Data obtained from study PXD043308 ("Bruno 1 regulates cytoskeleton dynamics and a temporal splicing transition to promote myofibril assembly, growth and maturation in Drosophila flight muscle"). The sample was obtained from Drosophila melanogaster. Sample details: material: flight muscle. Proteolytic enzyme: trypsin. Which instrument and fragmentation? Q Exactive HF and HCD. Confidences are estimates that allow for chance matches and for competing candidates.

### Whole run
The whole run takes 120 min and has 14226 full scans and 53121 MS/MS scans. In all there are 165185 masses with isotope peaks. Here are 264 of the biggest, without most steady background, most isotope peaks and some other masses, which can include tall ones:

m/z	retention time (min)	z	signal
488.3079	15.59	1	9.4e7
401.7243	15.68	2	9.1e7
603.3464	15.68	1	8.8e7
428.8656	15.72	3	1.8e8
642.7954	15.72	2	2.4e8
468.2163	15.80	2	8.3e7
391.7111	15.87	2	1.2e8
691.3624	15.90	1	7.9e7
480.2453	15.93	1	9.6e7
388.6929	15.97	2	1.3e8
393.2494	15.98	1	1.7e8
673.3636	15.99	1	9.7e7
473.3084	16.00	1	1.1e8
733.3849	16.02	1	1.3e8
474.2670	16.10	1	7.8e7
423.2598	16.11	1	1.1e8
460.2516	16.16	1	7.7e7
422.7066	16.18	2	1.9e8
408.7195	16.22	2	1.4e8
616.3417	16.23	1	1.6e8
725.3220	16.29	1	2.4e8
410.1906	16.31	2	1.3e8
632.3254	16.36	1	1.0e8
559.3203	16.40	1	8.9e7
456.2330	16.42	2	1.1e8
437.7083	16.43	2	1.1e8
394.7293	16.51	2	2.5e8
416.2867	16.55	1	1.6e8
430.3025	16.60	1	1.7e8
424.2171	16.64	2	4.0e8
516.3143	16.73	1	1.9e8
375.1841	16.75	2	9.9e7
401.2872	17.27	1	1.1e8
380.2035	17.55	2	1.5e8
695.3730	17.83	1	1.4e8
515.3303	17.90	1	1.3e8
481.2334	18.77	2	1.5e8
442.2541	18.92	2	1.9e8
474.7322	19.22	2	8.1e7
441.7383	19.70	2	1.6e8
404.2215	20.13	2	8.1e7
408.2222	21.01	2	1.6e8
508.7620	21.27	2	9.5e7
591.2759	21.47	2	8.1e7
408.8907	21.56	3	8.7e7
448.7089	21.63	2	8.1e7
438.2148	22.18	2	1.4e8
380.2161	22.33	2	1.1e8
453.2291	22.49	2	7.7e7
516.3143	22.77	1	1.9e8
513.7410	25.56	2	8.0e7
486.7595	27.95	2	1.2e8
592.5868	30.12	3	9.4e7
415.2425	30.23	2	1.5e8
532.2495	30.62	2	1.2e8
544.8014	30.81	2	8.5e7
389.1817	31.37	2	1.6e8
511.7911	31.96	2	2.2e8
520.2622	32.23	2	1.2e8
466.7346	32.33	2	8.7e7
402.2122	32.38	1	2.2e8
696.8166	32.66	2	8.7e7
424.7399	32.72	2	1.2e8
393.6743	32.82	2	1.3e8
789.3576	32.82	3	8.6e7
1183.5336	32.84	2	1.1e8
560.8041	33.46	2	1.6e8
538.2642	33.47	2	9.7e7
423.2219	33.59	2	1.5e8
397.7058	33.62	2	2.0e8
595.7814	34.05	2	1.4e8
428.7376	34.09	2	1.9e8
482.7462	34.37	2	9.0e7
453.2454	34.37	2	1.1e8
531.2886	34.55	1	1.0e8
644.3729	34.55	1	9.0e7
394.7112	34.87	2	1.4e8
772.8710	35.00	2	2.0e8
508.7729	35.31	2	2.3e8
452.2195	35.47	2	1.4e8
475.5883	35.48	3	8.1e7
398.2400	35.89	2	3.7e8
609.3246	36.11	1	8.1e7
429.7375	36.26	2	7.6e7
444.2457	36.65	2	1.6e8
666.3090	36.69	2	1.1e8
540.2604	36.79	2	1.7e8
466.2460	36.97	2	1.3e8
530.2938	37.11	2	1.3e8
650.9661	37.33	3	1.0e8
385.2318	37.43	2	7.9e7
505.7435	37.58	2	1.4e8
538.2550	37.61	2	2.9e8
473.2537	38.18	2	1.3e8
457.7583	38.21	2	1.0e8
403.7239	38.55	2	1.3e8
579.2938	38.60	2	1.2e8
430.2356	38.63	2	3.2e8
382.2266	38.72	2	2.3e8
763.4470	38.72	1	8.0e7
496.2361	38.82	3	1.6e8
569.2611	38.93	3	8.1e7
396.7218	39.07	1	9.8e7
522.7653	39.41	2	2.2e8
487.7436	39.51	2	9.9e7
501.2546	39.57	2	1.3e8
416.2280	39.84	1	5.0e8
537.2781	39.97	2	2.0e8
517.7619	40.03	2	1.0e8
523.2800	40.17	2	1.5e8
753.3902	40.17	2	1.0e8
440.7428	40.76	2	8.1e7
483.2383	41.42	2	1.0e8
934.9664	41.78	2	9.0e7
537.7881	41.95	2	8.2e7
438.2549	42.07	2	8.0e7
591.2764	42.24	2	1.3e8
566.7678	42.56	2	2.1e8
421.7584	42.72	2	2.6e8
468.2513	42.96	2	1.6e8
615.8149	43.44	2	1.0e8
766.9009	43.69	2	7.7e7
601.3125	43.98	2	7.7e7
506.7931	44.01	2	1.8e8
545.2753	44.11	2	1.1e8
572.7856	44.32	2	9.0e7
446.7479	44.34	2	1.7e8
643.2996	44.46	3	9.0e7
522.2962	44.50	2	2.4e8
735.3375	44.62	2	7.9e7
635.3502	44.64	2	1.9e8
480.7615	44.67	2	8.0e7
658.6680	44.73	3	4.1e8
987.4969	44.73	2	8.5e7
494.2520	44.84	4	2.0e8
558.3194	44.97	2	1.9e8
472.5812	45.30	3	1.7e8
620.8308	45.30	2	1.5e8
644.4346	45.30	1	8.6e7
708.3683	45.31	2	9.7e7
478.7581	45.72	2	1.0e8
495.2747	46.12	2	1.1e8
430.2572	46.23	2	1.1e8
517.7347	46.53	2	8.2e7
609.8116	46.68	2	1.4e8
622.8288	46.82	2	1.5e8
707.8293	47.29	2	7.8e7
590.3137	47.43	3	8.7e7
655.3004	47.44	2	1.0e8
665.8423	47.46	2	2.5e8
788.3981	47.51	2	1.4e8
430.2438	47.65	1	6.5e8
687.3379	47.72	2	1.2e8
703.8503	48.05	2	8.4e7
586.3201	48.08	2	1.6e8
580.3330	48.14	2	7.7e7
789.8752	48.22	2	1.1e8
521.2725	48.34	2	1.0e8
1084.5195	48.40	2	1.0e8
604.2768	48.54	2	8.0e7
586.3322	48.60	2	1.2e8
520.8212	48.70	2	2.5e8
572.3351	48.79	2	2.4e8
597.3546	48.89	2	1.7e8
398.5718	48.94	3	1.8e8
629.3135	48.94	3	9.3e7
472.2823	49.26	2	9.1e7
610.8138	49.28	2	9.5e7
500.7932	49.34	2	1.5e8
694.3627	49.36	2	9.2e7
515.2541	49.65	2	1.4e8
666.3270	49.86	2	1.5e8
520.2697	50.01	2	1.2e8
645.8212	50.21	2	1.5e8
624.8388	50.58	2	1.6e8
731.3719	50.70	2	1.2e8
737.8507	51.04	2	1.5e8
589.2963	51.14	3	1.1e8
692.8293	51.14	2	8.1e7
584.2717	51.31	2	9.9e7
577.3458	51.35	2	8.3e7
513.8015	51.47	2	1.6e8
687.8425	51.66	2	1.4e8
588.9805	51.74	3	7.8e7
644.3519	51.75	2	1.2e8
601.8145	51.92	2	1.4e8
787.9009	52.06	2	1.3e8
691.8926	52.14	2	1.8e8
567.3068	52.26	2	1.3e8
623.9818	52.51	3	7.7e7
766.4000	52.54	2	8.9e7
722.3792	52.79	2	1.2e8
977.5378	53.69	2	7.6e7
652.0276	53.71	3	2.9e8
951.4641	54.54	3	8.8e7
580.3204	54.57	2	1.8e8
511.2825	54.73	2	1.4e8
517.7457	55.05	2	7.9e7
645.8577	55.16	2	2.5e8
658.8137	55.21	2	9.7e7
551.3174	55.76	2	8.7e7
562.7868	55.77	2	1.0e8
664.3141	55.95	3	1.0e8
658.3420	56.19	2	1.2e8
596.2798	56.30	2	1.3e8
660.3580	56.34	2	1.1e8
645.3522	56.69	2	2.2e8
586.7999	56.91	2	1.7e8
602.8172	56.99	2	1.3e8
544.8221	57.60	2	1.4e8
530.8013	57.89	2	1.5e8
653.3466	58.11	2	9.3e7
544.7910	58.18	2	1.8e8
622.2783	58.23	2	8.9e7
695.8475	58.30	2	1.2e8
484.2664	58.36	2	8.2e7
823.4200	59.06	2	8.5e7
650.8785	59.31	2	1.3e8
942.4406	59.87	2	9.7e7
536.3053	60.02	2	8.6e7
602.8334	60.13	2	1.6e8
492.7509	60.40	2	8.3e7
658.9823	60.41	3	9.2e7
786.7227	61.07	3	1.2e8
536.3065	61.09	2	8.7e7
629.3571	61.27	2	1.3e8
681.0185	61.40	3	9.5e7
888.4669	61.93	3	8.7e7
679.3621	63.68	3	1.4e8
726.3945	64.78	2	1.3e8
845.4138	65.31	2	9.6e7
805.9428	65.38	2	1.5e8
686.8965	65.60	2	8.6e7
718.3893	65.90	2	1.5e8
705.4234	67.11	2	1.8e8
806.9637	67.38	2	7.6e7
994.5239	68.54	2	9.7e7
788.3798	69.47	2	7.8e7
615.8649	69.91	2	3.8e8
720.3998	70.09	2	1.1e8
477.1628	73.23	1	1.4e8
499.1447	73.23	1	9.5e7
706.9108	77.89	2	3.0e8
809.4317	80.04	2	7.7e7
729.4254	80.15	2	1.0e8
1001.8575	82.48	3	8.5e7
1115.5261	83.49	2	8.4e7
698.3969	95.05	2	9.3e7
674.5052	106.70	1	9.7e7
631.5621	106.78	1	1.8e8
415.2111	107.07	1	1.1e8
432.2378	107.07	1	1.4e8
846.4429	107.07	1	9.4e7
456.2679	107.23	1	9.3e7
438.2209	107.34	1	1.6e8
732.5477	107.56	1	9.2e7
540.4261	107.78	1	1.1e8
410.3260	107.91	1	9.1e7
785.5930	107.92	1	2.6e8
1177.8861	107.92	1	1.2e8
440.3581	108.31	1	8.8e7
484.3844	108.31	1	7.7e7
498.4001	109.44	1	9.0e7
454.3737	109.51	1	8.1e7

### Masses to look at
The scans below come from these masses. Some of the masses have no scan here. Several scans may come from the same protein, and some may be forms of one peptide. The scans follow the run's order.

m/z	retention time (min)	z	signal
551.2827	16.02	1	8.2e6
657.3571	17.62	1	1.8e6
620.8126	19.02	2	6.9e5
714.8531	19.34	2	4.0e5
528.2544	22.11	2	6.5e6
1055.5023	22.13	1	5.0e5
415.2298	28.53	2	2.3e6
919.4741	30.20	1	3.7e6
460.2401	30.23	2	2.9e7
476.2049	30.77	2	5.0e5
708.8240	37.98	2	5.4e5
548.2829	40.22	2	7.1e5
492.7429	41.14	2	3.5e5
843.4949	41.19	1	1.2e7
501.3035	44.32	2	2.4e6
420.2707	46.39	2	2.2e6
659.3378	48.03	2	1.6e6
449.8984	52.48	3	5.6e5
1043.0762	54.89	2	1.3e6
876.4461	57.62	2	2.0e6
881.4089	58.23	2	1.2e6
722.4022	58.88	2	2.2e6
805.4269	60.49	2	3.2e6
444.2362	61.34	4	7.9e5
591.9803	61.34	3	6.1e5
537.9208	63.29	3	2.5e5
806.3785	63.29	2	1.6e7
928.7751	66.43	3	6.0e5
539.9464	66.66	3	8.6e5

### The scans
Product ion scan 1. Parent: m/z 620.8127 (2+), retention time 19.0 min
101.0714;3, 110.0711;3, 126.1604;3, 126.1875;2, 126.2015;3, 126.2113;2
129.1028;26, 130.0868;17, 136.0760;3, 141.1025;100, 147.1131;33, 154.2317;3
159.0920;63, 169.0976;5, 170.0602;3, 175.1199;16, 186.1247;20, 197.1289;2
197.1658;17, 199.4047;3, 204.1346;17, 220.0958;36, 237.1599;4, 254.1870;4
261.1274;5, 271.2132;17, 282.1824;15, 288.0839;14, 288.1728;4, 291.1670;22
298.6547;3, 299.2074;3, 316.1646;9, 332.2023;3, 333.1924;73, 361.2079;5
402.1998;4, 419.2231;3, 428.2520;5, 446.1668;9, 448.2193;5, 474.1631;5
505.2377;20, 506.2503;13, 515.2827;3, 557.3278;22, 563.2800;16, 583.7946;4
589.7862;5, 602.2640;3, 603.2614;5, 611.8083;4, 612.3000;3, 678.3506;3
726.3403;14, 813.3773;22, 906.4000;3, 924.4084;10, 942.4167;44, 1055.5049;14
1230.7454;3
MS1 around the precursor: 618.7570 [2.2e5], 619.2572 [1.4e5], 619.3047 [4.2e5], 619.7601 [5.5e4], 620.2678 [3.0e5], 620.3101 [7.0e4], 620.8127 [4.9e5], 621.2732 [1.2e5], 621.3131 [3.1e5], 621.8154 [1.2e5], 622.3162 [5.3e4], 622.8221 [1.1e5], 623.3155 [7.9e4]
Ion assignments: 101.0714 -> Q immonium, 129.1028 -> y1-18, 130.0868 -> y1-17, 136.0760 -> Y immonium, 147.1131 -> y1, 186.1247 -> y2-18, 204.1346 -> y2, 271.2132 -> a2, 282.1824 -> b2-17, 291.1670 -> y3, 299.2074 -> b2, 402.1998 -> y4-17, 419.2231 -> y4, 428.2520 -> b3, 506.2503 -> y5, 515.2827 -> b4, 563.2800 -> y6, 611.8083 -> precursor-18^2, 612.3000 -> precursor-17^2, 678.3506 -> b5, 726.3403 -> y7, 813.3773 -> y8, 924.4084 -> y9-18, 942.4167 -> y9, 1055.5049 -> y10
Proposed peptide: K[+57.0215]IESYGSQSGK
How sure: likely
Alternative assignments: [+57.0215]-KIESYGSQSGK (long shot)
Same sequence; the site is what is uncertain.

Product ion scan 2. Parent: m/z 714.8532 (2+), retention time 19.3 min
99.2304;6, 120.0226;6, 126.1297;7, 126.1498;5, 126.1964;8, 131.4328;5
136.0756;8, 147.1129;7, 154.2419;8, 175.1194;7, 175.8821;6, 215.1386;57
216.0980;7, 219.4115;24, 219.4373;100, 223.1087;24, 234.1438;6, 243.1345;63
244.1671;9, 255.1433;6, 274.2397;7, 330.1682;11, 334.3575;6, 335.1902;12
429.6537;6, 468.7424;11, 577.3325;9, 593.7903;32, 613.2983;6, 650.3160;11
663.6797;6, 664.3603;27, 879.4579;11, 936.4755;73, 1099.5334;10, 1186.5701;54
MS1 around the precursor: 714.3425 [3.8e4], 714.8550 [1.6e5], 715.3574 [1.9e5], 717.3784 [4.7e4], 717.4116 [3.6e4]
Ion assignments: 136.0756 -> Y immonium, 147.1129 -> y1, 215.1386 -> a2, 216.0980 -> int SQ, 234.1438 -> y2, 243.1345 -> b2, 330.1682 -> b3, 335.1902 -> y3, 468.7424 -> y9^2, 577.3325 -> y5, 593.7903 -> y11^2, 664.3603 -> y6, 879.4579 -> y8, 936.4755 -> y9, 1099.5334 -> y10, 1186.5701 -> y11
Proposed peptide: IESYGSQSGK[+57.0215]TSK
How sure: likely
Alternative assignments: none close

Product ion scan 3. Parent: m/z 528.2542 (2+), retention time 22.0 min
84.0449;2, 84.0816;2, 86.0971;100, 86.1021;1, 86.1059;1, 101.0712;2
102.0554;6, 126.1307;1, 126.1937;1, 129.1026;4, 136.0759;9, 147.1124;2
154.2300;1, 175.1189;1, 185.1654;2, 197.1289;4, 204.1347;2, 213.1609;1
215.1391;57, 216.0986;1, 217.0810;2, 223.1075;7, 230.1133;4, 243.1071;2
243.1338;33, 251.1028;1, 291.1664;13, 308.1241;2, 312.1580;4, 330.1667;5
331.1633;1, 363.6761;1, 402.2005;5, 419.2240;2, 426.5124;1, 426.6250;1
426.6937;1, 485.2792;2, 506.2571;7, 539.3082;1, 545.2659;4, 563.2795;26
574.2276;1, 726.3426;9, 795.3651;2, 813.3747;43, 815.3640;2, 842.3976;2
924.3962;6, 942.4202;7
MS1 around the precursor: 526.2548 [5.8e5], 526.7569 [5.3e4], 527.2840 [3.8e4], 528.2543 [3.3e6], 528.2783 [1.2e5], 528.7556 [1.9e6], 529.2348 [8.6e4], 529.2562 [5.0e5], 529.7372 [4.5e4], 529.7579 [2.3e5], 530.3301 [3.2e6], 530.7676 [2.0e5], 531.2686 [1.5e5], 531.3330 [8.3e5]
Ion assignments: 84.0449 -> E-18 immonium, 84.0816 -> K-17 immonium, 86.0971 -> L/I immonium, 101.0712 -> Q immonium, 102.0554 -> E immonium, 129.1026 -> y1-18, 136.0759 -> Y immonium, 147.1124 -> y1, 204.1347 -> y2, 215.1391 -> a2, 216.0986 -> int SQ, 217.0810 -> int ES, 223.1075 -> int SY-28, 243.1338 -> b2, 251.1028 -> int SY, 291.1664 -> y3, 308.1241 -> int SYG, 312.1580 -> b3-18, 330.1667 -> b3, 363.6761 -> y7^2, 402.2005 -> y4-17, 419.2240 -> y4, 506.2571 -> y5, 545.2659 -> y6-18, 563.2795 -> y6, 726.3426 -> y7, 795.3651 -> y8-18, 813.3747 -> y8, 942.4202 -> y9
Proposed peptide: IESYGSQSGK
How sure: near certain
Alternative assignments: none close

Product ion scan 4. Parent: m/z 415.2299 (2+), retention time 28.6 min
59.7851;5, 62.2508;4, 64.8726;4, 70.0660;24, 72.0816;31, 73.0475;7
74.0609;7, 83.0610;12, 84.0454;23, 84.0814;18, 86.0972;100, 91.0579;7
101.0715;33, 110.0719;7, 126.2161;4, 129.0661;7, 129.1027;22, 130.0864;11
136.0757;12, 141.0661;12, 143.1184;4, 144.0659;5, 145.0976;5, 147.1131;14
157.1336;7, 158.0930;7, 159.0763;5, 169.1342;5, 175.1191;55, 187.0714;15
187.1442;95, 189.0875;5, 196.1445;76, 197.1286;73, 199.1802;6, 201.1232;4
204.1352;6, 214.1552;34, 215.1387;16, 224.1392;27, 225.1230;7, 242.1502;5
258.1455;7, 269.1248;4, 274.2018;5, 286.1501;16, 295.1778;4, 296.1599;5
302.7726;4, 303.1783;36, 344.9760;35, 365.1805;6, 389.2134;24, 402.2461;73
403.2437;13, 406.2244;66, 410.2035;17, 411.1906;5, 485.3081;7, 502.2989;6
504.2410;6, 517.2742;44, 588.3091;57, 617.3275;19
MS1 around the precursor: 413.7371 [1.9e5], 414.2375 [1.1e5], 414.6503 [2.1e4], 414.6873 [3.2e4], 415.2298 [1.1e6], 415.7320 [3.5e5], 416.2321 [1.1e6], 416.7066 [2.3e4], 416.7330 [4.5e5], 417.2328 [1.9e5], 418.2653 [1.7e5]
Ion assignments: 72.0816 -> V immonium, 84.0454 -> Q-17 immonium, 86.0972 -> L/I immonium, 101.0715 -> a1, 158.0930 -> y1-17, 159.0763 -> int AD-28, 175.1191 -> y1, 187.0714 -> int AD, 214.1552 -> a2, 224.1392 -> b2-18, 225.1230 -> b2-17, 242.1502 -> b2, 286.1501 -> y2-17, 295.1778 -> b3-18, 296.1599 -> b3-17, 303.1783 -> y2, 402.2461 -> y3, 406.2244 -> precursor-18^2, 410.2035 -> b4-18, 411.1906 -> b4-17, 517.2742 -> y4, 588.3091 -> y5
Proposed peptide: QLADVQR
How sure: near certain
Alternative assignments: none close

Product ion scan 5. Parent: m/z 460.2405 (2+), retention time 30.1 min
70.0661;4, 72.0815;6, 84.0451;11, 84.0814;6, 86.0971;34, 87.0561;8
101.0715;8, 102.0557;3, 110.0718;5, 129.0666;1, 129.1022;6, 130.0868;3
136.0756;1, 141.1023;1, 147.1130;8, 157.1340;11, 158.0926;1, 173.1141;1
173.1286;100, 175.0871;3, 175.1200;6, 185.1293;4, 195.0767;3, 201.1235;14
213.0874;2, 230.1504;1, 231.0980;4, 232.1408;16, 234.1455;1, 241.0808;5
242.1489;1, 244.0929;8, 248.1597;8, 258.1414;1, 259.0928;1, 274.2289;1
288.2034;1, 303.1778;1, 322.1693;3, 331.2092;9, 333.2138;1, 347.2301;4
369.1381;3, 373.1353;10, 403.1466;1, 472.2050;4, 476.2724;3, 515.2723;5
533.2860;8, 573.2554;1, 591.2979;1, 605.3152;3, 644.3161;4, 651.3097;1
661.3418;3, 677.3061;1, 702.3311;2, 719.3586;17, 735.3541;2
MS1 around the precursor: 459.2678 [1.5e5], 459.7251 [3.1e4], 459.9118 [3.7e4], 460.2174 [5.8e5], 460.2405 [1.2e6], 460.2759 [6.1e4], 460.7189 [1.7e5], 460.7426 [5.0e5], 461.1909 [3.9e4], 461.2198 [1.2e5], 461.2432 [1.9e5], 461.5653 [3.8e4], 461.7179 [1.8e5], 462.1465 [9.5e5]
Ion assignments: 72.0815 -> V immonium, 84.0451 -> E-18 immonium, 84.0814 -> K-17 immonium, 86.0971 -> L/I immonium, 87.0561 -> N immonium, 102.0557 -> E immonium, 129.1022 -> y1-18, 130.0868 -> y1-17, 147.1130 -> y1, 173.1286 -> a2, 201.1235 -> b2, 230.1504 -> y2-18, 231.0980 -> int EE-28, 241.0808 -> int EE-18, 244.0929 -> int NE, 248.1597 -> y2, 259.0928 -> int EE, 347.2301 -> y3, 373.1353 -> int NEE, 472.2050 -> int NEEV, 476.2724 -> y4, 573.2554 -> b5, 605.3152 -> y5, 702.3311 -> y6-17, 719.3586 -> y6
Proposed peptide: SLNEEVTK
How sure: near certain
Alternative assignments: none close

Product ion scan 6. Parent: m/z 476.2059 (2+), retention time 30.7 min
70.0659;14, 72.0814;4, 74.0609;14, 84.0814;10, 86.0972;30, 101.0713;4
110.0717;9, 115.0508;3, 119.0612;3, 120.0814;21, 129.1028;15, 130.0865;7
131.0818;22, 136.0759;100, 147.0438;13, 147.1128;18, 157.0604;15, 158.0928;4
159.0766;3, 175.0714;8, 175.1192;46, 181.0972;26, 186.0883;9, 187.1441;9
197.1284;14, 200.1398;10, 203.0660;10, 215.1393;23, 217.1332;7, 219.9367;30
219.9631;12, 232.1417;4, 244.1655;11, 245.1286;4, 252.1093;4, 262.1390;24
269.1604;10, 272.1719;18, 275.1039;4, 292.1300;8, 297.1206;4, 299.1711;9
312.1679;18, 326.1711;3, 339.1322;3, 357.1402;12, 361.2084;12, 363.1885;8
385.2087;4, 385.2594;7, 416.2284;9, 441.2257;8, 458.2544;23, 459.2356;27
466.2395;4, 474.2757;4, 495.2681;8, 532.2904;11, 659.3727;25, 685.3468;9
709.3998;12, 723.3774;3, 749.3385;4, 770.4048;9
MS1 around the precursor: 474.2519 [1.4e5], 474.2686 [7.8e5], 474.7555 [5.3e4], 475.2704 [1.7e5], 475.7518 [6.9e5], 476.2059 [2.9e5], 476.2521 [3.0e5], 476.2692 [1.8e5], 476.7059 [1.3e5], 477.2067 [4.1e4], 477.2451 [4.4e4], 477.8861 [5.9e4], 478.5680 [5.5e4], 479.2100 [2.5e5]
Ion assignments: 70.0659 -> P immonium, 86.0972 -> L/I immonium, 158.0928 -> y1-17, 175.0714 -> a2, 175.1192 -> y1, 203.0660 -> b2, 272.1719 -> y2, 385.2594 -> y3, 532.2904 -> y4, 685.3468 -> y6-64, 749.3385 -> y6
Proposed peptide: SDGC[+57.0215]M[+15.9949]LPR
How sure: near certain
Alternative assignments: none close

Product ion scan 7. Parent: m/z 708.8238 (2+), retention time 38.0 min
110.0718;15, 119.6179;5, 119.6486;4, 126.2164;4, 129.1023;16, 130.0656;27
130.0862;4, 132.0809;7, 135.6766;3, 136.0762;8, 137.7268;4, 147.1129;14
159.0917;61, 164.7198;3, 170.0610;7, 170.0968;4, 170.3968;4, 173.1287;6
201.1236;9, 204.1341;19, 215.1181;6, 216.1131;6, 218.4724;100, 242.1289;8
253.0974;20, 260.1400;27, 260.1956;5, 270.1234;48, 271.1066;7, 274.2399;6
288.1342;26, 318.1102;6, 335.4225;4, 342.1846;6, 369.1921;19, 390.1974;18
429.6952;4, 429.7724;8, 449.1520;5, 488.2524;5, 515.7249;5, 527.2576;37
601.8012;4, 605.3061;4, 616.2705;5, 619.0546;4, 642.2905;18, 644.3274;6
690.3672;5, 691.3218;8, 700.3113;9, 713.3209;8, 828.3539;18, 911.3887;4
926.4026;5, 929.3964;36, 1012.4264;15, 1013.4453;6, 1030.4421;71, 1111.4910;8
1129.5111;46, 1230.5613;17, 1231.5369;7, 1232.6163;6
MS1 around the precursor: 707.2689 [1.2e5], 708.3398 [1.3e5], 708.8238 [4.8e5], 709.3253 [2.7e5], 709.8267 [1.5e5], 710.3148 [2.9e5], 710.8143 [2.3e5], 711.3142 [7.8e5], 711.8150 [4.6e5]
Ion assignments: 110.0718 -> H immonium, 129.1023 -> y1-18, 130.0862 -> y1-17, 147.1129 -> y1, 159.0917 -> W immonium, 173.1287 -> int TV-28, 201.1236 -> int TV, 204.1341 -> y2, 260.1400 -> a2, 270.1234 -> b2-18, 288.1342 -> b2, 369.1921 -> b3-18, 390.1974 -> y4, 488.2524 -> b4, 515.7249 -> y10^2, 527.2576 -> y5, 642.2905 -> y6, 700.3113 -> precursor-17^2, 713.3209 -> y7, 828.3539 -> y8, 911.3887 -> y9-18, 929.3964 -> y9, 1012.4264 -> y10-18, 1030.4421 -> y10, 1129.5111 -> y11, 1230.5613 -> y12
Proposed peptide: WTVTTDADHGEGK
How sure: near certain
Alternative assignments: none close

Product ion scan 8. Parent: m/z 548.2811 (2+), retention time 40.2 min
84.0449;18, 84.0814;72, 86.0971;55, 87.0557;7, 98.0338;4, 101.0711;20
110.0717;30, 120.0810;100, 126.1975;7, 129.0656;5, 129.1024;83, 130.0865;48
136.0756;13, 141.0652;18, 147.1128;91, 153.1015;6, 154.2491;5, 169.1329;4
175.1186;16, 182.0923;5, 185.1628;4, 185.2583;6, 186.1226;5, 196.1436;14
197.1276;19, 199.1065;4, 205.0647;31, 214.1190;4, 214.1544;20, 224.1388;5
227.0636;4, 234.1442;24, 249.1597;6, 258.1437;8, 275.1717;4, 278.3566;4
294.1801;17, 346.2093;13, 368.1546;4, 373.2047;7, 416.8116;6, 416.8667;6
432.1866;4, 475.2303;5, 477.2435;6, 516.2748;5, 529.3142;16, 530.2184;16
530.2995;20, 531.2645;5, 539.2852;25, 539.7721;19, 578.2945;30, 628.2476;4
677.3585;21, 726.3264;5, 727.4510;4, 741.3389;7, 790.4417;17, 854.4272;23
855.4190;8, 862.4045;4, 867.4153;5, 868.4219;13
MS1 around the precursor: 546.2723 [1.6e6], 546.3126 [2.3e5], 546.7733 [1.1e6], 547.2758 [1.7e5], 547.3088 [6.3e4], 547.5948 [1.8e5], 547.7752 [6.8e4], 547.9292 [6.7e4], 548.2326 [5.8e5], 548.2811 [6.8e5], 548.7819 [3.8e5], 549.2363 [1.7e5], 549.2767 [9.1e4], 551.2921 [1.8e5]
Ion assignments: 84.0449 -> Q-17 immonium, 84.0814 -> K-17 immonium, 86.0971 -> L/I immonium, 101.0711 -> Q immonium, 129.1024 -> y1-18, 130.0865 -> y1-17, 141.0652 -> b2-64, 147.1128 -> y1, 205.0647 -> b2, 258.1437 -> y2-17, 275.1717 -> y2, 346.2093 -> y3, 477.2435 -> y4, 539.2852 -> precursor-18^2, 539.7721 -> precursor-17^2, 578.2945 -> y5, 677.3585 -> y6, 790.4417 -> y7
Proposed peptide: M[+15.9949]GTLVTMAQK
How sure: near certain
Alternative assignments: none close

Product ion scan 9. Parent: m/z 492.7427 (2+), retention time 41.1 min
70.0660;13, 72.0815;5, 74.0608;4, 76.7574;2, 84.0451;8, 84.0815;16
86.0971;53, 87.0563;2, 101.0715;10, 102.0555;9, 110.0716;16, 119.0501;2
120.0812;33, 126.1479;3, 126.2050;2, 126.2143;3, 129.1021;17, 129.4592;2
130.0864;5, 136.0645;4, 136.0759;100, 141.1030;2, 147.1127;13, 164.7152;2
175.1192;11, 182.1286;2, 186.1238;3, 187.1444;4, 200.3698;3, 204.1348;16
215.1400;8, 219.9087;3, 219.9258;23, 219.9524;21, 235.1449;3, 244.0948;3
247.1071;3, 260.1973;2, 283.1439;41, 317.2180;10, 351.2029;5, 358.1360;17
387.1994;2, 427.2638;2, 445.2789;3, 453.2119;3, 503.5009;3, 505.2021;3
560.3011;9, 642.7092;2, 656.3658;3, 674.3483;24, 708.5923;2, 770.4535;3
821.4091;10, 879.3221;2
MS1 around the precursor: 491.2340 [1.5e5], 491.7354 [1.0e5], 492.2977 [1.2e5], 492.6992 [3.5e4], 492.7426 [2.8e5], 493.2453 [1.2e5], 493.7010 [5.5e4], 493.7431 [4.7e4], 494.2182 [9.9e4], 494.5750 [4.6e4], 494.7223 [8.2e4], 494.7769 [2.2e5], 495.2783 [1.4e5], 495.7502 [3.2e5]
Ion assignments: 84.0451 -> Q-17 immonium, 84.0815 -> K-17 immonium, 86.0971 -> L/I immonium, 87.0563 -> N immonium, 101.0715 -> Q immonium, 120.0812 -> F immonium, 129.1021 -> y1-18, 130.0864 -> y1-17, 136.0759 -> Y immonium, 147.1127 -> y1, 186.1238 -> y2-18, 204.1348 -> y2, 244.0948 -> int DQ, 283.1439 -> a2, 317.2180 -> y3, 358.1360 -> int NDQ, 427.2638 -> y4-18, 445.2789 -> y4, 505.2021 -> int FNDQ, 560.3011 -> y5, 674.3483 -> y6, 821.4091 -> y7
Proposed peptide: YFNDQIGK
How sure: near certain
Alternative assignments: none close

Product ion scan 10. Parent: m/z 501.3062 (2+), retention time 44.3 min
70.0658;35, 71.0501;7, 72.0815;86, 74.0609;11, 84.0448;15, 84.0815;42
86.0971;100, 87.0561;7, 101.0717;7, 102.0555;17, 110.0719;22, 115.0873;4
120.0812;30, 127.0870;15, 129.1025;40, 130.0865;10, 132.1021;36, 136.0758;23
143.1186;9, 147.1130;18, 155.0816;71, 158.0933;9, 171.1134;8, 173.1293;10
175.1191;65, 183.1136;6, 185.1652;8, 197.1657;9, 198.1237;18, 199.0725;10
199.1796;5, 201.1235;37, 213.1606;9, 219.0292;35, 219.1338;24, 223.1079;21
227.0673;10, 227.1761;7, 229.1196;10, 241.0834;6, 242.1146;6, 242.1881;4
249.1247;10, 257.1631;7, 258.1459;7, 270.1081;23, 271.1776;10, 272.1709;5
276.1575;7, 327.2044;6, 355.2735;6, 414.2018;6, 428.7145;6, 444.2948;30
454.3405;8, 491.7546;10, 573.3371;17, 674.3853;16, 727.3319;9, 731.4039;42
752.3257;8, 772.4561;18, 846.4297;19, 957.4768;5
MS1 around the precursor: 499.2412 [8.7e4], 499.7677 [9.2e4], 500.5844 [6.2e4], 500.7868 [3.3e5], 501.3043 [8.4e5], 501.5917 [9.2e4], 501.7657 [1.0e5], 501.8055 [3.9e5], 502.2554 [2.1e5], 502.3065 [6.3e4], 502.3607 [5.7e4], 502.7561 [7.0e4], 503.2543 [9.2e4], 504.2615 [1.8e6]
Ion assignments: 72.0815 -> V immonium, 84.0815 -> K-17 immonium, 86.0971 -> L/I immonium, 87.0561 -> N immonium, 132.1021 -> y1, 201.1235 -> y2-18, 219.1338 -> y2, 242.1881 -> b2, 258.1459 -> y3-18, 276.1575 -> y3, 355.2735 -> b3, 454.3405 -> b4
Proposed peptide: KIIVANSGSL
How sure: very likely
Alternative assignments: none close

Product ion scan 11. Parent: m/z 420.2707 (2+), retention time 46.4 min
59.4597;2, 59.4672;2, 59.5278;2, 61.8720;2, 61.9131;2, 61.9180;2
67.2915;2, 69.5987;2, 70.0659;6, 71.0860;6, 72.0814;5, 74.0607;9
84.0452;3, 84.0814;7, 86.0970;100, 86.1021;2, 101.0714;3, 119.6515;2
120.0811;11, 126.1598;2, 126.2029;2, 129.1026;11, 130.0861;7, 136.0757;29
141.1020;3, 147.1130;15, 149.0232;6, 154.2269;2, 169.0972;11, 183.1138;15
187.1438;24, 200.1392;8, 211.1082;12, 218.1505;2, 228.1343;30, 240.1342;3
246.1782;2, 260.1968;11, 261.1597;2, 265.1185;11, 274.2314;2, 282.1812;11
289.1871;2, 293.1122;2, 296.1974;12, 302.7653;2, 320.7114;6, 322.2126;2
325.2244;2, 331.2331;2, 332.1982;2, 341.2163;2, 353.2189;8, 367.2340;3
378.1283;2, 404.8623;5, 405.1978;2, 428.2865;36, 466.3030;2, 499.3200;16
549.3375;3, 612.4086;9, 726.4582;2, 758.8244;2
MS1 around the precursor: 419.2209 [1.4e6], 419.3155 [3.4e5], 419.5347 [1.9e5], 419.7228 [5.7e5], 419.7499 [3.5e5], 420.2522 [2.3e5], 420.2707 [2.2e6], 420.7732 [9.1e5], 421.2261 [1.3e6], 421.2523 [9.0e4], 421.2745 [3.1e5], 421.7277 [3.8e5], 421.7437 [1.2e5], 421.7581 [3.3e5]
Ion assignments: 70.0659 -> P immonium, 84.0814 -> K-17 immonium, 86.0970 -> L/I immonium, 129.1026 -> y1-18, 130.0861 -> y1-17, 141.1020 -> int AP-28, 147.1130 -> y1, 169.0972 -> int AP, 200.1392 -> a2, 211.1082 -> b2-17, 228.1343 -> b2, 240.1342 -> int APA, 260.1968 -> y2, 282.1812 -> int IAP, 331.2331 -> y3, 341.2163 -> b3, 353.2189 -> int IAPA, 428.2865 -> y4, 499.3200 -> y5, 612.4086 -> y6, 726.4582 -> y7
Proposed peptide: LNIAPAIK
How sure: near certain
Alternative assignments: none close

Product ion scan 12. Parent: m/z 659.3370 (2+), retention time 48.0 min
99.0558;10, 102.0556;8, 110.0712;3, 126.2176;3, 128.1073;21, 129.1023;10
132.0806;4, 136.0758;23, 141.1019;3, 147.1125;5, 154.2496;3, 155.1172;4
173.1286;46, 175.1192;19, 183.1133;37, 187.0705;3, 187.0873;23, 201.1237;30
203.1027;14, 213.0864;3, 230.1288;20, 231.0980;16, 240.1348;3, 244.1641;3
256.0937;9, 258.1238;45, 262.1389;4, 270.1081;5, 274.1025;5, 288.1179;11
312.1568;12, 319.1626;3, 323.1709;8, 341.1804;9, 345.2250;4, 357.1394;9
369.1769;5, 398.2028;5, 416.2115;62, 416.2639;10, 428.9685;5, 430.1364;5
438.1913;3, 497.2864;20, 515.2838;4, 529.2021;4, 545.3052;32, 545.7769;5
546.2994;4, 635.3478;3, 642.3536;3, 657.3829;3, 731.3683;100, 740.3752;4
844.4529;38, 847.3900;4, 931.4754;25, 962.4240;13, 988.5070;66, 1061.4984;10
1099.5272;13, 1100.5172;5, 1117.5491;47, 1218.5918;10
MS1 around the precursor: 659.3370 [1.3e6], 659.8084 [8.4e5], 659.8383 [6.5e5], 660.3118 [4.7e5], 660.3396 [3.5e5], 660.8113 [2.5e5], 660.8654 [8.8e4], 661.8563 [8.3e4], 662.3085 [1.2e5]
Ion assignments: 102.0556 -> E immonium, 173.1286 -> a2, 175.1192 -> y1, 183.1133 -> b2-18, 187.0705 -> int EG, 201.1237 -> b2, 203.1027 -> int TE-28, 213.0864 -> int TE-18, 231.0980 -> int TE, 256.0937 -> int EGS-18, 270.1081 -> int TEG-18, 274.1025 -> int EGS, 288.1179 -> int TEG, 312.1568 -> b3-18, 345.2250 -> y3, 369.1769 -> b4-18, 416.2639 -> y4, 545.3052 -> y5, 731.3683 -> y7, 844.4529 -> y8, 988.5070 -> y10, 1100.5172 -> y11-17, 1117.5491 -> y11, 1218.5918 -> y12
Proposed peptide: VTEGSIADEAGLR
How sure: near certain
Alternative assignments: none close

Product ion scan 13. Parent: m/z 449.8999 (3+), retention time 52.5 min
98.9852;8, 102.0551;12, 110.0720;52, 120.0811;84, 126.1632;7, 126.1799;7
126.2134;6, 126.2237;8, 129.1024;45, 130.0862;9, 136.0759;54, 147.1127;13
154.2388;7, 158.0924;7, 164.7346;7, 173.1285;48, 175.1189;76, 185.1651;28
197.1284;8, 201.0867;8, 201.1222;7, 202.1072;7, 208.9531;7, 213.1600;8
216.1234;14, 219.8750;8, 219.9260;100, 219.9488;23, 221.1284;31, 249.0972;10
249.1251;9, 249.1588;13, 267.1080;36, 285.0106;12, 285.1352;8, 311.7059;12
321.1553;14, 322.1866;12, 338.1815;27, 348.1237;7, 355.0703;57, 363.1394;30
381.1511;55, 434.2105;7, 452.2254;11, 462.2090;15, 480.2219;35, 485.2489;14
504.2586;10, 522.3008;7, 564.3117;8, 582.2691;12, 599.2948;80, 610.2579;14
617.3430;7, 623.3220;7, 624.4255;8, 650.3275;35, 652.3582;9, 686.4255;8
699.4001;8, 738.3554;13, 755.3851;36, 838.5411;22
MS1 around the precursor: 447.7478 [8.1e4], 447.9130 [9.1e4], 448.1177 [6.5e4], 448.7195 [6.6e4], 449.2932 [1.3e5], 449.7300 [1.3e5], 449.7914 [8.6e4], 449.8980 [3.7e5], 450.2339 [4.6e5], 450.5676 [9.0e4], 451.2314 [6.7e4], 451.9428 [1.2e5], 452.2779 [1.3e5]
Ion assignments: 102.0551 -> a1, 110.0720 -> H immonium, 120.0811 -> F immonium, 136.0759 -> Y immonium, 158.0924 -> y1-17, 175.1189 -> y1, 185.1651 -> int VL-28, 213.1600 -> int VL, 249.0972 -> b2-18, 267.1080 -> b2, 321.1553 -> y2-17, 338.1815 -> y2, 363.1394 -> b3-18, 381.1511 -> b3, 452.2254 -> a4, 462.2090 -> b4-18, 480.2219 -> b4, 485.2489 -> y3, 582.2691 -> y4-17, 599.2948 -> y4, 650.3275 -> b6, 738.3554 -> y6-17, 755.3851 -> y6
Proposed peptide: EHNVLGVNFYR
How sure: near certain
Alternative assignments: none close

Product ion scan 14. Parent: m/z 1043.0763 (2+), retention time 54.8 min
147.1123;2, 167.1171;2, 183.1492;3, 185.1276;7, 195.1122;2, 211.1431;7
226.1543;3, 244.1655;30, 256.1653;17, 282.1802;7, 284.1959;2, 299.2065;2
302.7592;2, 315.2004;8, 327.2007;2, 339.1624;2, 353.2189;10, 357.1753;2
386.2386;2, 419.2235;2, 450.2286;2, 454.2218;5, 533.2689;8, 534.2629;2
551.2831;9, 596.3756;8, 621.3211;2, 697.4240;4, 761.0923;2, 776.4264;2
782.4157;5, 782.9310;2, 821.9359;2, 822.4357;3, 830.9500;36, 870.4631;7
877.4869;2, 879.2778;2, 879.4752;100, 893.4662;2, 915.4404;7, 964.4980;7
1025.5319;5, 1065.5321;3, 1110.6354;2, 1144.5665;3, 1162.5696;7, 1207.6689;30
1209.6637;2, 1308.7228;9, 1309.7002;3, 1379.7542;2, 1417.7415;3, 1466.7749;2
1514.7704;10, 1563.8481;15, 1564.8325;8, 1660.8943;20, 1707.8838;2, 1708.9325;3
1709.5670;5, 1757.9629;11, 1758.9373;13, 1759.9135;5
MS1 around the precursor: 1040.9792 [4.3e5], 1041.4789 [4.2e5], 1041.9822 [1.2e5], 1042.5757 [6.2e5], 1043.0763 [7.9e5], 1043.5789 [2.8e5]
Ion assignments: 147.1123 -> y1, 167.1171 -> b2-18, 183.1492 -> int PL-28, 185.1276 -> b2, 195.1122 -> int PP, 211.1431 -> int PL, 226.1543 -> y2-18, 244.1655 -> y2, 256.1653 -> b3, 282.1802 -> int PLA, 299.2065 -> a4, 315.2004 -> y3, 327.2007 -> b4, 353.2189 -> int PLAA, 357.1753 -> int PSAT, 386.2386 -> y4, 551.2831 -> int PPPSAT, 596.3756 -> y6, 697.4240 -> y7, 776.4264 -> b9, 782.4157 -> y17^2, 821.9359 -> y18-18^2, 822.4357 -> y18-17^2, 830.9500 -> y18^2, 870.4631 -> y19-18^2, 877.4869 -> b10, 879.4752 -> y19^2, 1110.6354 -> y12, 1207.6689 -> y13, 1308.7228 -> y14, 1379.7542 -> y15, 1466.7749 -> y16, 1563.8481 -> y17, 1660.8943 -> y18, 1757.9629 -> y19
Proposed peptide: IAAAPPPSATPGGGLETPLAAPK as its M+1 isotope
How sure: near certain
Alternative assignments: none close

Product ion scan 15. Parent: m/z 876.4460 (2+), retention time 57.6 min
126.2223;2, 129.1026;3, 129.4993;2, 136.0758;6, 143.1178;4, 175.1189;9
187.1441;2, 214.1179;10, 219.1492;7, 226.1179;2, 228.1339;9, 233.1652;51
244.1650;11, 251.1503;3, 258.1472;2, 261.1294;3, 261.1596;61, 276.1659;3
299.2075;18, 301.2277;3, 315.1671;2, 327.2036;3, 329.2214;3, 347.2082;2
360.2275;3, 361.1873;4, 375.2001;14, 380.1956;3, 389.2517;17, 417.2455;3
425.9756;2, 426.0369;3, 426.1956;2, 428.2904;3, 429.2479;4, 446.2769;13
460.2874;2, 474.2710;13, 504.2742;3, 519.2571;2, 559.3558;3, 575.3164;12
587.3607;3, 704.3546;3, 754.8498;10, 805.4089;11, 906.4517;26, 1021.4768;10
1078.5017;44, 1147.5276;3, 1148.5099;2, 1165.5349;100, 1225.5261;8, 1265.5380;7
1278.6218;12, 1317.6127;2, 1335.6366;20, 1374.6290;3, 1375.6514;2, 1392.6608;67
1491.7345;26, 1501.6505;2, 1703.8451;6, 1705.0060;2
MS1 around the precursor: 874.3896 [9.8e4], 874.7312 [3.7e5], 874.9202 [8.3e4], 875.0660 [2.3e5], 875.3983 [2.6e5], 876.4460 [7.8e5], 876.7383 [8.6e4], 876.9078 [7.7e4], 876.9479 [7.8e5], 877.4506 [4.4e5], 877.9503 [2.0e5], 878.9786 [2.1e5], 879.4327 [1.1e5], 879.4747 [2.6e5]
Ion assignments: 175.1189 -> y1, 214.1179 -> int VGG, 228.1339 -> int GGI, 233.1652 -> a2, 258.1472 -> int GIS, 261.1596 -> b2, 276.1659 -> y2, 315.1671 -> int GGIS, 327.2036 -> int VGGI, 360.2275 -> b3, 361.1873 -> int FVGG, 389.2517 -> y3, 417.2455 -> b4, 446.2769 -> a5, 474.2710 -> b5, 504.2742 -> y4, 559.3558 -> a6, 575.3164 -> y5, 587.3607 -> b6, 704.3546 -> y6, 805.4089 -> y7, 906.4517 -> y8, 1021.4768 -> y9, 1078.5017 -> y10, 1147.5276 -> y11-18, 1148.5099 -> y11-17, 1165.5349 -> y11, 1278.6218 -> y12, 1317.6127 -> y13-18, 1335.6366 -> y13, 1374.6290 -> y14-18, 1375.6514 -> y14-17, 1392.6608 -> y14, 1491.7345 -> y15
Proposed peptide: IFVGGISGDTTEADLTR
How sure: near certain
Alternative assignments: none close

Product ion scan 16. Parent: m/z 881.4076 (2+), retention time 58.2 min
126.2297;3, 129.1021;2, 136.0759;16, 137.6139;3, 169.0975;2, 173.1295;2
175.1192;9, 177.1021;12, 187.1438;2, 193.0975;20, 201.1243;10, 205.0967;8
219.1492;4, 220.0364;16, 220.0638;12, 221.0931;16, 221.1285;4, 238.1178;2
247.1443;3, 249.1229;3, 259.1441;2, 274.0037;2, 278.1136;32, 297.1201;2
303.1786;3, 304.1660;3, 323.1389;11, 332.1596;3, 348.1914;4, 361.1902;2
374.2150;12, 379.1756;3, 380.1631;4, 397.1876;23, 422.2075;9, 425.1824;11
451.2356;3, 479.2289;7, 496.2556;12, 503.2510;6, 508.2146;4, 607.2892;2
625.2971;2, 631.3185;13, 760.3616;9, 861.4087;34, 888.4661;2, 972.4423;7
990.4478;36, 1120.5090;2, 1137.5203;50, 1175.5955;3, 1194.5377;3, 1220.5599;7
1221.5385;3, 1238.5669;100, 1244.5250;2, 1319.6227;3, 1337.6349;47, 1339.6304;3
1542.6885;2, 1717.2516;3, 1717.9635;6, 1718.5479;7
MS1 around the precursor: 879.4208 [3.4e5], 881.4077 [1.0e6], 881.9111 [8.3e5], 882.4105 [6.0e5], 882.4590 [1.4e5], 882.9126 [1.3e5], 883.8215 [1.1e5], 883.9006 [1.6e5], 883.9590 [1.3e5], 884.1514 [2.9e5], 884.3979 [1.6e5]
Ion assignments: 136.0759 -> Y immonium, 173.1295 -> int VT-28, 175.1192 -> y1, 177.1021 -> int GF-28, 193.0975 -> a2, 201.1243 -> int VT, 205.0967 -> int GF, 219.1492 -> int FV-28, 221.0931 -> b2, 221.1285 -> int TF-28, 247.1443 -> int FV, 249.1229 -> int TF, 278.1136 -> b3, 303.1786 -> y2, 304.1660 -> int GFV, 348.1914 -> int FVT, 374.2150 -> y3, 397.1876 -> a4, 425.1824 -> b4, 607.2892 -> b6-18, 625.2971 -> b6, 631.3185 -> y5, 760.3616 -> y6, 861.4087 -> y7, 972.4423 -> y8-18, 990.4478 -> y8, 1137.5203 -> y9, 1220.5599 -> y10-18, 1221.5385 -> y10-17, 1238.5669 -> y10, 1319.6227 -> y11-18, 1337.6349 -> y11
Proposed peptide: GYGFVTFETEQEAQR
How sure: near certain
Alternative assignments: none close

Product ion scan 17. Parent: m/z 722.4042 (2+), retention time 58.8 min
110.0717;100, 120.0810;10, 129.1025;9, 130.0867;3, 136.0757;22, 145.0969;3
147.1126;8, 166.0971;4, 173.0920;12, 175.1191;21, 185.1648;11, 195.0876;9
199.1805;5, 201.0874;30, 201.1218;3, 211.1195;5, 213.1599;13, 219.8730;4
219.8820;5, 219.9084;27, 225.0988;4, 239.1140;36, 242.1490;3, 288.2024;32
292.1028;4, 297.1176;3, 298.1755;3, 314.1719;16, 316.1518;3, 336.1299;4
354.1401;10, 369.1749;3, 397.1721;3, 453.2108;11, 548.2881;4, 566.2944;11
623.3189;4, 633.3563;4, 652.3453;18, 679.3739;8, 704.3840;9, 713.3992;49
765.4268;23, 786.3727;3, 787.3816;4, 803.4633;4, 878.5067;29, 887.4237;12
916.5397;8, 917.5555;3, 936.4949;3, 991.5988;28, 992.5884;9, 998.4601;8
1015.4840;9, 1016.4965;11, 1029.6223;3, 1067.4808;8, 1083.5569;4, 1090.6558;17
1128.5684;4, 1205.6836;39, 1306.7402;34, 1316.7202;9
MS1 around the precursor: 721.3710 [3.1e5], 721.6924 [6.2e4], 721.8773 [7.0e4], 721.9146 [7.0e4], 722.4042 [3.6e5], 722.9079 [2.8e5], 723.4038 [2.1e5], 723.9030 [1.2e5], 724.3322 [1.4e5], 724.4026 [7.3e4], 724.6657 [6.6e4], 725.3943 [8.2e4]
Ion assignments: 110.0717 -> H immonium, 136.0757 -> Y immonium, 175.1191 -> y1, 185.1648 -> int VL-28, 201.1218 -> int LS, 211.1195 -> a2, 213.1599 -> int VL, 239.1140 -> b2, 316.1518 -> int TDV, 336.1299 -> b3-18, 354.1401 -> b3, 453.2108 -> b4, 548.2881 -> b5-18, 566.2944 -> b5, 652.3453 -> y5, 679.3739 -> b6, 713.3992 -> precursor-18^2, 765.4268 -> y6, 878.5067 -> y7, 991.5988 -> y8, 1090.6558 -> y9, 1205.6836 -> y10, 1306.7402 -> y11
Proposed peptide: HTDVLILSQYVR
How sure: near certain
Alternative assignments: none close

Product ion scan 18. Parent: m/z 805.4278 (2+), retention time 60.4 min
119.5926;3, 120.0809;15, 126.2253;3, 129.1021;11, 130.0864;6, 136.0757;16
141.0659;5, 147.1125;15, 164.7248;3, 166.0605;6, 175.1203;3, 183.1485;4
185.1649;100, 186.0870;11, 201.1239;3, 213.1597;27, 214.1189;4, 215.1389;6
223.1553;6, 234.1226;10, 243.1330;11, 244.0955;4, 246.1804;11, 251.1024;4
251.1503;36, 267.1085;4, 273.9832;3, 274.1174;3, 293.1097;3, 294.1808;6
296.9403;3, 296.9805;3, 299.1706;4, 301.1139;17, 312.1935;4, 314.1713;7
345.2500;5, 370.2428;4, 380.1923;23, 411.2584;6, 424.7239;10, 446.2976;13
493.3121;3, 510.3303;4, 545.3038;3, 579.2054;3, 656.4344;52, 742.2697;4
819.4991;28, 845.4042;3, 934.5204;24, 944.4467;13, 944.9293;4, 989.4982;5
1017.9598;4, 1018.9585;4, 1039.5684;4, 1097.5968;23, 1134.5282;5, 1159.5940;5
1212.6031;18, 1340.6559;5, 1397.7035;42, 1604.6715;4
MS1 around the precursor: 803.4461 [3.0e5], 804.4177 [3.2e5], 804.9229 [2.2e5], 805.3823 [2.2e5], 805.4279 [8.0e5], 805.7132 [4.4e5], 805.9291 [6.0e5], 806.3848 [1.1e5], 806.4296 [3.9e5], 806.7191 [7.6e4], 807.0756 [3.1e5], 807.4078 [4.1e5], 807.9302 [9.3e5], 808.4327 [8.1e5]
Ion assignments: 129.1021 -> y1-18, 130.0864 -> y1-17, 136.0757 -> Y immonium, 147.1125 -> y1, 185.1649 -> a2, 186.0870 -> int GGA, 201.1239 -> int TV, 213.1597 -> b2, 214.1189 -> int VGG, 215.1389 -> int LT, 246.1804 -> y2, 294.1808 -> int PLT-18, 301.1139 -> int GGAD, 312.1935 -> int PLT, 345.2500 -> y3, 411.2584 -> int PLTV, 446.2976 -> y4, 510.3303 -> int PLTVV, 656.4344 -> y6, 819.4991 -> y7, 934.5204 -> y8, 1097.5968 -> y9, 1212.6031 -> y10, 1340.6559 -> y12, 1397.7035 -> y13
Proposed peptide: LVGGADYDYPLTVVK
How sure: near certain
Alternative assignments: none close

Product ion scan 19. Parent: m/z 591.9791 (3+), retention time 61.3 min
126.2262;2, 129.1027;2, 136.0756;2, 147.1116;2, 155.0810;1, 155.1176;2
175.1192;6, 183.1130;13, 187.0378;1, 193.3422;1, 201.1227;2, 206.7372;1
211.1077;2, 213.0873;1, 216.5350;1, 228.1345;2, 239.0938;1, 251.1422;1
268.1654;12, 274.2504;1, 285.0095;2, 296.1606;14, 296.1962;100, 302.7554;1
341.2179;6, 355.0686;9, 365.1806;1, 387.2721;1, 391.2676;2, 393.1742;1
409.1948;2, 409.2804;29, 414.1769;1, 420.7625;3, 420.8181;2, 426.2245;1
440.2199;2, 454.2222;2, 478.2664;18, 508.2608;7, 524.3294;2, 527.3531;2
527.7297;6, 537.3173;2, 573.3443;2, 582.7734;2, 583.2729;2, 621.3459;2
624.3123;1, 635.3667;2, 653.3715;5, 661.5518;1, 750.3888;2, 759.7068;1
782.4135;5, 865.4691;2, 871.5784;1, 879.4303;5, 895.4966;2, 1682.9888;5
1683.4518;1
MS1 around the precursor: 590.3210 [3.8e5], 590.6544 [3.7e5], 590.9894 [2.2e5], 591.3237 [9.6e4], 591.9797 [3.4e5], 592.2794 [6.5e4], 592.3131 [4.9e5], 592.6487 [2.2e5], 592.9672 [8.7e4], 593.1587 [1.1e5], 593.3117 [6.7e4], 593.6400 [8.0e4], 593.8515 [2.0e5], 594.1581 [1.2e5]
Ion assignments: 175.1192 -> y1, 387.2721 -> y3, 409.1948 -> b3, 440.2199 -> b7^2, 508.2608 -> b4, 524.3294 -> y4, 621.3459 -> b5, 635.3667 -> y5-18, 653.3715 -> y5, 750.3888 -> b6, 782.4135 -> y6, 879.4303 -> b7, 895.4966 -> y7
Proposed peptide: RHDVIEELEEHLVR
How sure: very likely
Alternative assignments: none close

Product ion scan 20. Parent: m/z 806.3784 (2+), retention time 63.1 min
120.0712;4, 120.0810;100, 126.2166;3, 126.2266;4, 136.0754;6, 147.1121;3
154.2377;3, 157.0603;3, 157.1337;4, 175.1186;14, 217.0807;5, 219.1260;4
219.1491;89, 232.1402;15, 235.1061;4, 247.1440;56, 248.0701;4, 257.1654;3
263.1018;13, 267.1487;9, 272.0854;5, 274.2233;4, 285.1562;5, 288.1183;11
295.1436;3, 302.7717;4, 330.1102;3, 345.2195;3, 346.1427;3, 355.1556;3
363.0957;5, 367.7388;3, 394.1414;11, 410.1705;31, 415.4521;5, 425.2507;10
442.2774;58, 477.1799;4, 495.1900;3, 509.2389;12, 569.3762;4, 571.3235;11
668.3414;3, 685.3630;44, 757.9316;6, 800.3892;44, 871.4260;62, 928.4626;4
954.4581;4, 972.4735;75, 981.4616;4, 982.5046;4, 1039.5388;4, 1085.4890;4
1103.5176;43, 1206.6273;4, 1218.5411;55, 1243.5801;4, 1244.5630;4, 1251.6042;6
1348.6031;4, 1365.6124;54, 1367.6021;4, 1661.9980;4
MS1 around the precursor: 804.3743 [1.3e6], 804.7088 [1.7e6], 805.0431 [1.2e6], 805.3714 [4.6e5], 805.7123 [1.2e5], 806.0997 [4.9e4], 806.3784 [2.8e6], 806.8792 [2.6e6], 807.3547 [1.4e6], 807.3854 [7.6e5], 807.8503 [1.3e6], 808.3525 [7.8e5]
Ion assignments: 120.0810 -> F immonium, 175.1186 -> y1, 219.1491 -> a2, 232.1402 -> y2, 235.1061 -> int FD-28, 247.1440 -> b2, 263.1018 -> int FD, 267.1487 -> int FF-28, 288.1183 -> int TAD, 295.1436 -> int FF, 394.1414 -> int FDM, 410.1705 -> int FFD, 425.2507 -> y4-17, 442.2774 -> y4, 495.1900 -> int FDMT, 509.2389 -> b4, 571.3235 -> y5, 668.3414 -> y6-17, 685.3630 -> y6, 800.3892 -> y7, 871.4260 -> y8, 954.4581 -> y9-18, 972.4735 -> y9, 1103.5176 -> y10, 1218.5411 -> y11, 1365.6124 -> y12
Proposed peptide: VFFDMTADNEPLGR
How sure: near certain
Alternative assignments: none close

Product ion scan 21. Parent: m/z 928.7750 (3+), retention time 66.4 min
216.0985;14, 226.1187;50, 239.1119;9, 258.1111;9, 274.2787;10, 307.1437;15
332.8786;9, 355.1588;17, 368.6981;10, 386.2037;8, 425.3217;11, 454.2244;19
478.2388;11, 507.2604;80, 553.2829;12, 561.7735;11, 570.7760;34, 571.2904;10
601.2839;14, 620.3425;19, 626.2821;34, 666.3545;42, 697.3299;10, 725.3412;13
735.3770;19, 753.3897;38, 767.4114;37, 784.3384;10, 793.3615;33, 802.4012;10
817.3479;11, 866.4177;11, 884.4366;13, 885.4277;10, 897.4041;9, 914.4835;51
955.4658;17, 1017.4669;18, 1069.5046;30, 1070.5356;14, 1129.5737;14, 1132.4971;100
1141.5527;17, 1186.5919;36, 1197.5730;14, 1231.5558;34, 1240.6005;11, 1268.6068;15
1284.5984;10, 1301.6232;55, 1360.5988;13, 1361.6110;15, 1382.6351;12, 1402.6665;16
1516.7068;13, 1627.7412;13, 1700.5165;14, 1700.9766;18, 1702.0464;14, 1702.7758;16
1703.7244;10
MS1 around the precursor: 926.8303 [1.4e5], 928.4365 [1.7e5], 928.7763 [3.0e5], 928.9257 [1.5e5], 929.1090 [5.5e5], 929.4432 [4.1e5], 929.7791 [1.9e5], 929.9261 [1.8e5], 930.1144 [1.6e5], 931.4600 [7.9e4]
Ion assignments: 216.0985 -> int NT, 239.1119 -> b2, 478.2388 -> b10^2, 507.2604 -> y4, 553.2829 -> b6, 561.7735 -> b12-18^2, 570.7760 -> b12^2, 620.3425 -> y5, 626.2821 -> b14-17^2, 666.3545 -> b7, 735.3770 -> b8-18, 753.3897 -> b8, 767.4114 -> y6, 866.4177 -> b9-18, 884.4366 -> b9, 914.4835 -> y7, 955.4658 -> b10, 1069.5046 -> b11, 1129.5737 -> y9, 1186.5919 -> y10, 1197.5730 -> b13, 1268.6068 -> b14, 1284.5984 -> y11-17, 1301.6232 -> y11, 1382.6351 -> b15, 1402.6665 -> y12, 1516.7068 -> y13, 1627.7412 -> y15-17
Proposed peptide: HTGSGILSMANAGANTN[+0.9840]GSQFFIC[+57.0215]TVK
How sure: near certain
Alternative assignments: none close

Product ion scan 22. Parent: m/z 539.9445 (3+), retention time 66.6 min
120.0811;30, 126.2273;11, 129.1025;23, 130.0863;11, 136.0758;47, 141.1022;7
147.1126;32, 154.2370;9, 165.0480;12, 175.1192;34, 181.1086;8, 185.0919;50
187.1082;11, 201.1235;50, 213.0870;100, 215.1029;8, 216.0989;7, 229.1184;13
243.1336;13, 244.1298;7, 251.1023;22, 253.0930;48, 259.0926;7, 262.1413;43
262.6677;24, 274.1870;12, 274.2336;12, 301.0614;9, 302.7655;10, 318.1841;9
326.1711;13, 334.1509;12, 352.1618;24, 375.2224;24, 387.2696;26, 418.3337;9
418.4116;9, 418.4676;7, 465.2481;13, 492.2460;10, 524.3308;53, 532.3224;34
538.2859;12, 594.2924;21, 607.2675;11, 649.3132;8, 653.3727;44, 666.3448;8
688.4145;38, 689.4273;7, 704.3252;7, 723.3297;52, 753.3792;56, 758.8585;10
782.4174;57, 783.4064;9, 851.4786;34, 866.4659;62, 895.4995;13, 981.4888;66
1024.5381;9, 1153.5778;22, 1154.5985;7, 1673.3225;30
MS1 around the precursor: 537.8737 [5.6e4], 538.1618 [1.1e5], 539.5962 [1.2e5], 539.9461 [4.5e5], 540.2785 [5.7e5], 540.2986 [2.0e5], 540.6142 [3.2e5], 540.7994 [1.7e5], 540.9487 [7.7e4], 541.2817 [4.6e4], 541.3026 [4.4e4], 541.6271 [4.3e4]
Against scan 19, this peptide measures about 156.10 Da lighter. The peaks in common include scan 19's y1, y3, y4, y5, y6 and y7. Shifted by that mass: that scan's b3 to 253.0930 (b2 here), b4 to 352.1618 (b3 here), b5 to 465.2481 (b4 here), b6 to 594.2924 (b5 here), b7 to 723.3297 (b6 here).
Ion assignments: 175.1192 -> y1, 253.0930 -> b2, 262.6677 -> y4^2, 274.1870 -> y2, 318.1841 -> y5-18^2, 334.1509 -> b3-18, 352.1618 -> b3, 387.2696 -> y3, 465.2481 -> b4, 524.3308 -> y4, 594.2924 -> b5, 653.3727 -> y5, 723.3297 -> b6, 782.4174 -> y6, 895.4995 -> y7, 1024.5381 -> y8, 1153.5778 -> y9
Proposed peptide: HDVIEELEEHLVR
How sure: near certain
Alternative assignments: none close

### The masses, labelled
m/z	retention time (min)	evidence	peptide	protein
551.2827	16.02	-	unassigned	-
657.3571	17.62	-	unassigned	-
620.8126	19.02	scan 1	K[+57.0215]IESYGSQSGK (site uncertain)	Cyp1
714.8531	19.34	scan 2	IESYGSQSGK[+57.0215]TSK (uncertain)	Cyp1, if the peptide is right
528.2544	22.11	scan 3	IESYGSQSGK	Cyp1
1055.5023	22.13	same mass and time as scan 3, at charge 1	IESYGSQSGK	Cyp1
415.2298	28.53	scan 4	QLADVQR	Zasp67
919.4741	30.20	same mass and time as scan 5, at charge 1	SLNEEVTK	Zasp67
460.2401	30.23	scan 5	SLNEEVTK	Zasp67
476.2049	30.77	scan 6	SDGC[+57.0215]M[+15.9949]LPR	mRpS18A
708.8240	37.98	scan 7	WTVTTDADHGEGK	NdufAF1
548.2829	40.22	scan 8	M[+15.9949]GTLVTMAQK	mRpS18A
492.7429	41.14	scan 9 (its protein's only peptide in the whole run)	YFNDQIGK	galectin (rests on one peptide)
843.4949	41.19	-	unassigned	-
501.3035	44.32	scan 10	KIIVANSGSL	Cyp1
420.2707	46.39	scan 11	LNIAPAIK	bol
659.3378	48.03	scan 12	VTEGSIADEAGLR	Zasp67
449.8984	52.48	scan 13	EHNVLGVNFYR	Zasp67
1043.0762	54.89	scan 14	IAAAPPPSATPGGGLETPLAAPK as its M+1 isotope	bol
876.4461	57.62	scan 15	IFVGGISGDTTEADLTR	bol
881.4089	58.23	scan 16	GYGFVTFETEQEAQR	bol
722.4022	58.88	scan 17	HTDVLILSQYVR	mRpS18A
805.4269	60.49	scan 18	LVGGADYDYPLTVVK	Zasp67
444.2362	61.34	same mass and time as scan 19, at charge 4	RHDVIEELEEHLVR	Zasp67
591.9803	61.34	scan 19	RHDVIEELEEHLVR	Zasp67
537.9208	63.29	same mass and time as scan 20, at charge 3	VFFDMTADNEPLGR	Cyp1
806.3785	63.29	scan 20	VFFDMTADNEPLGR	Cyp1
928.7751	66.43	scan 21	HTGSGILSMANAGANTN[+0.9840]GSQFFIC[+57.0215]TVK	Cyp1
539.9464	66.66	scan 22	HDVIEELEEHLVR	Zasp67

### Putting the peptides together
- Scans 1, 3, 10, 20 and 21: 5 peptides of Peptidyl-prolyl cis-trans isomerase (Cyp1, P25007). These scans cover residues 69-82, 155-181, 204-214 and 218-227 of its 227 residues. Scan 2 may belong here too.
- Scans 4, 5, 12, 13, 18, 19 and 22: 7 peptides of Z band alternatively spliced PDZ-motif protein 67, isoform G (Zasp67, Q9VT49). These scans cover residues 19-46, 238-248, 264-271, 448-454 and 603-616 of its 730 residues.
- Scans 6, 8 and 17: 3 peptides of Large ribosomal subunit protein mL66 (mRpS18A, Q8IGA1). These scans cover residues 78-97 and 110-119 of its 155 residues.
- Scans 11, 14, 15 and 16: 4 peptides of Protein boule (bol, Q24207). These scans cover residues 4-26, 35-51, 74-88 and 103-110 of its 228 residues.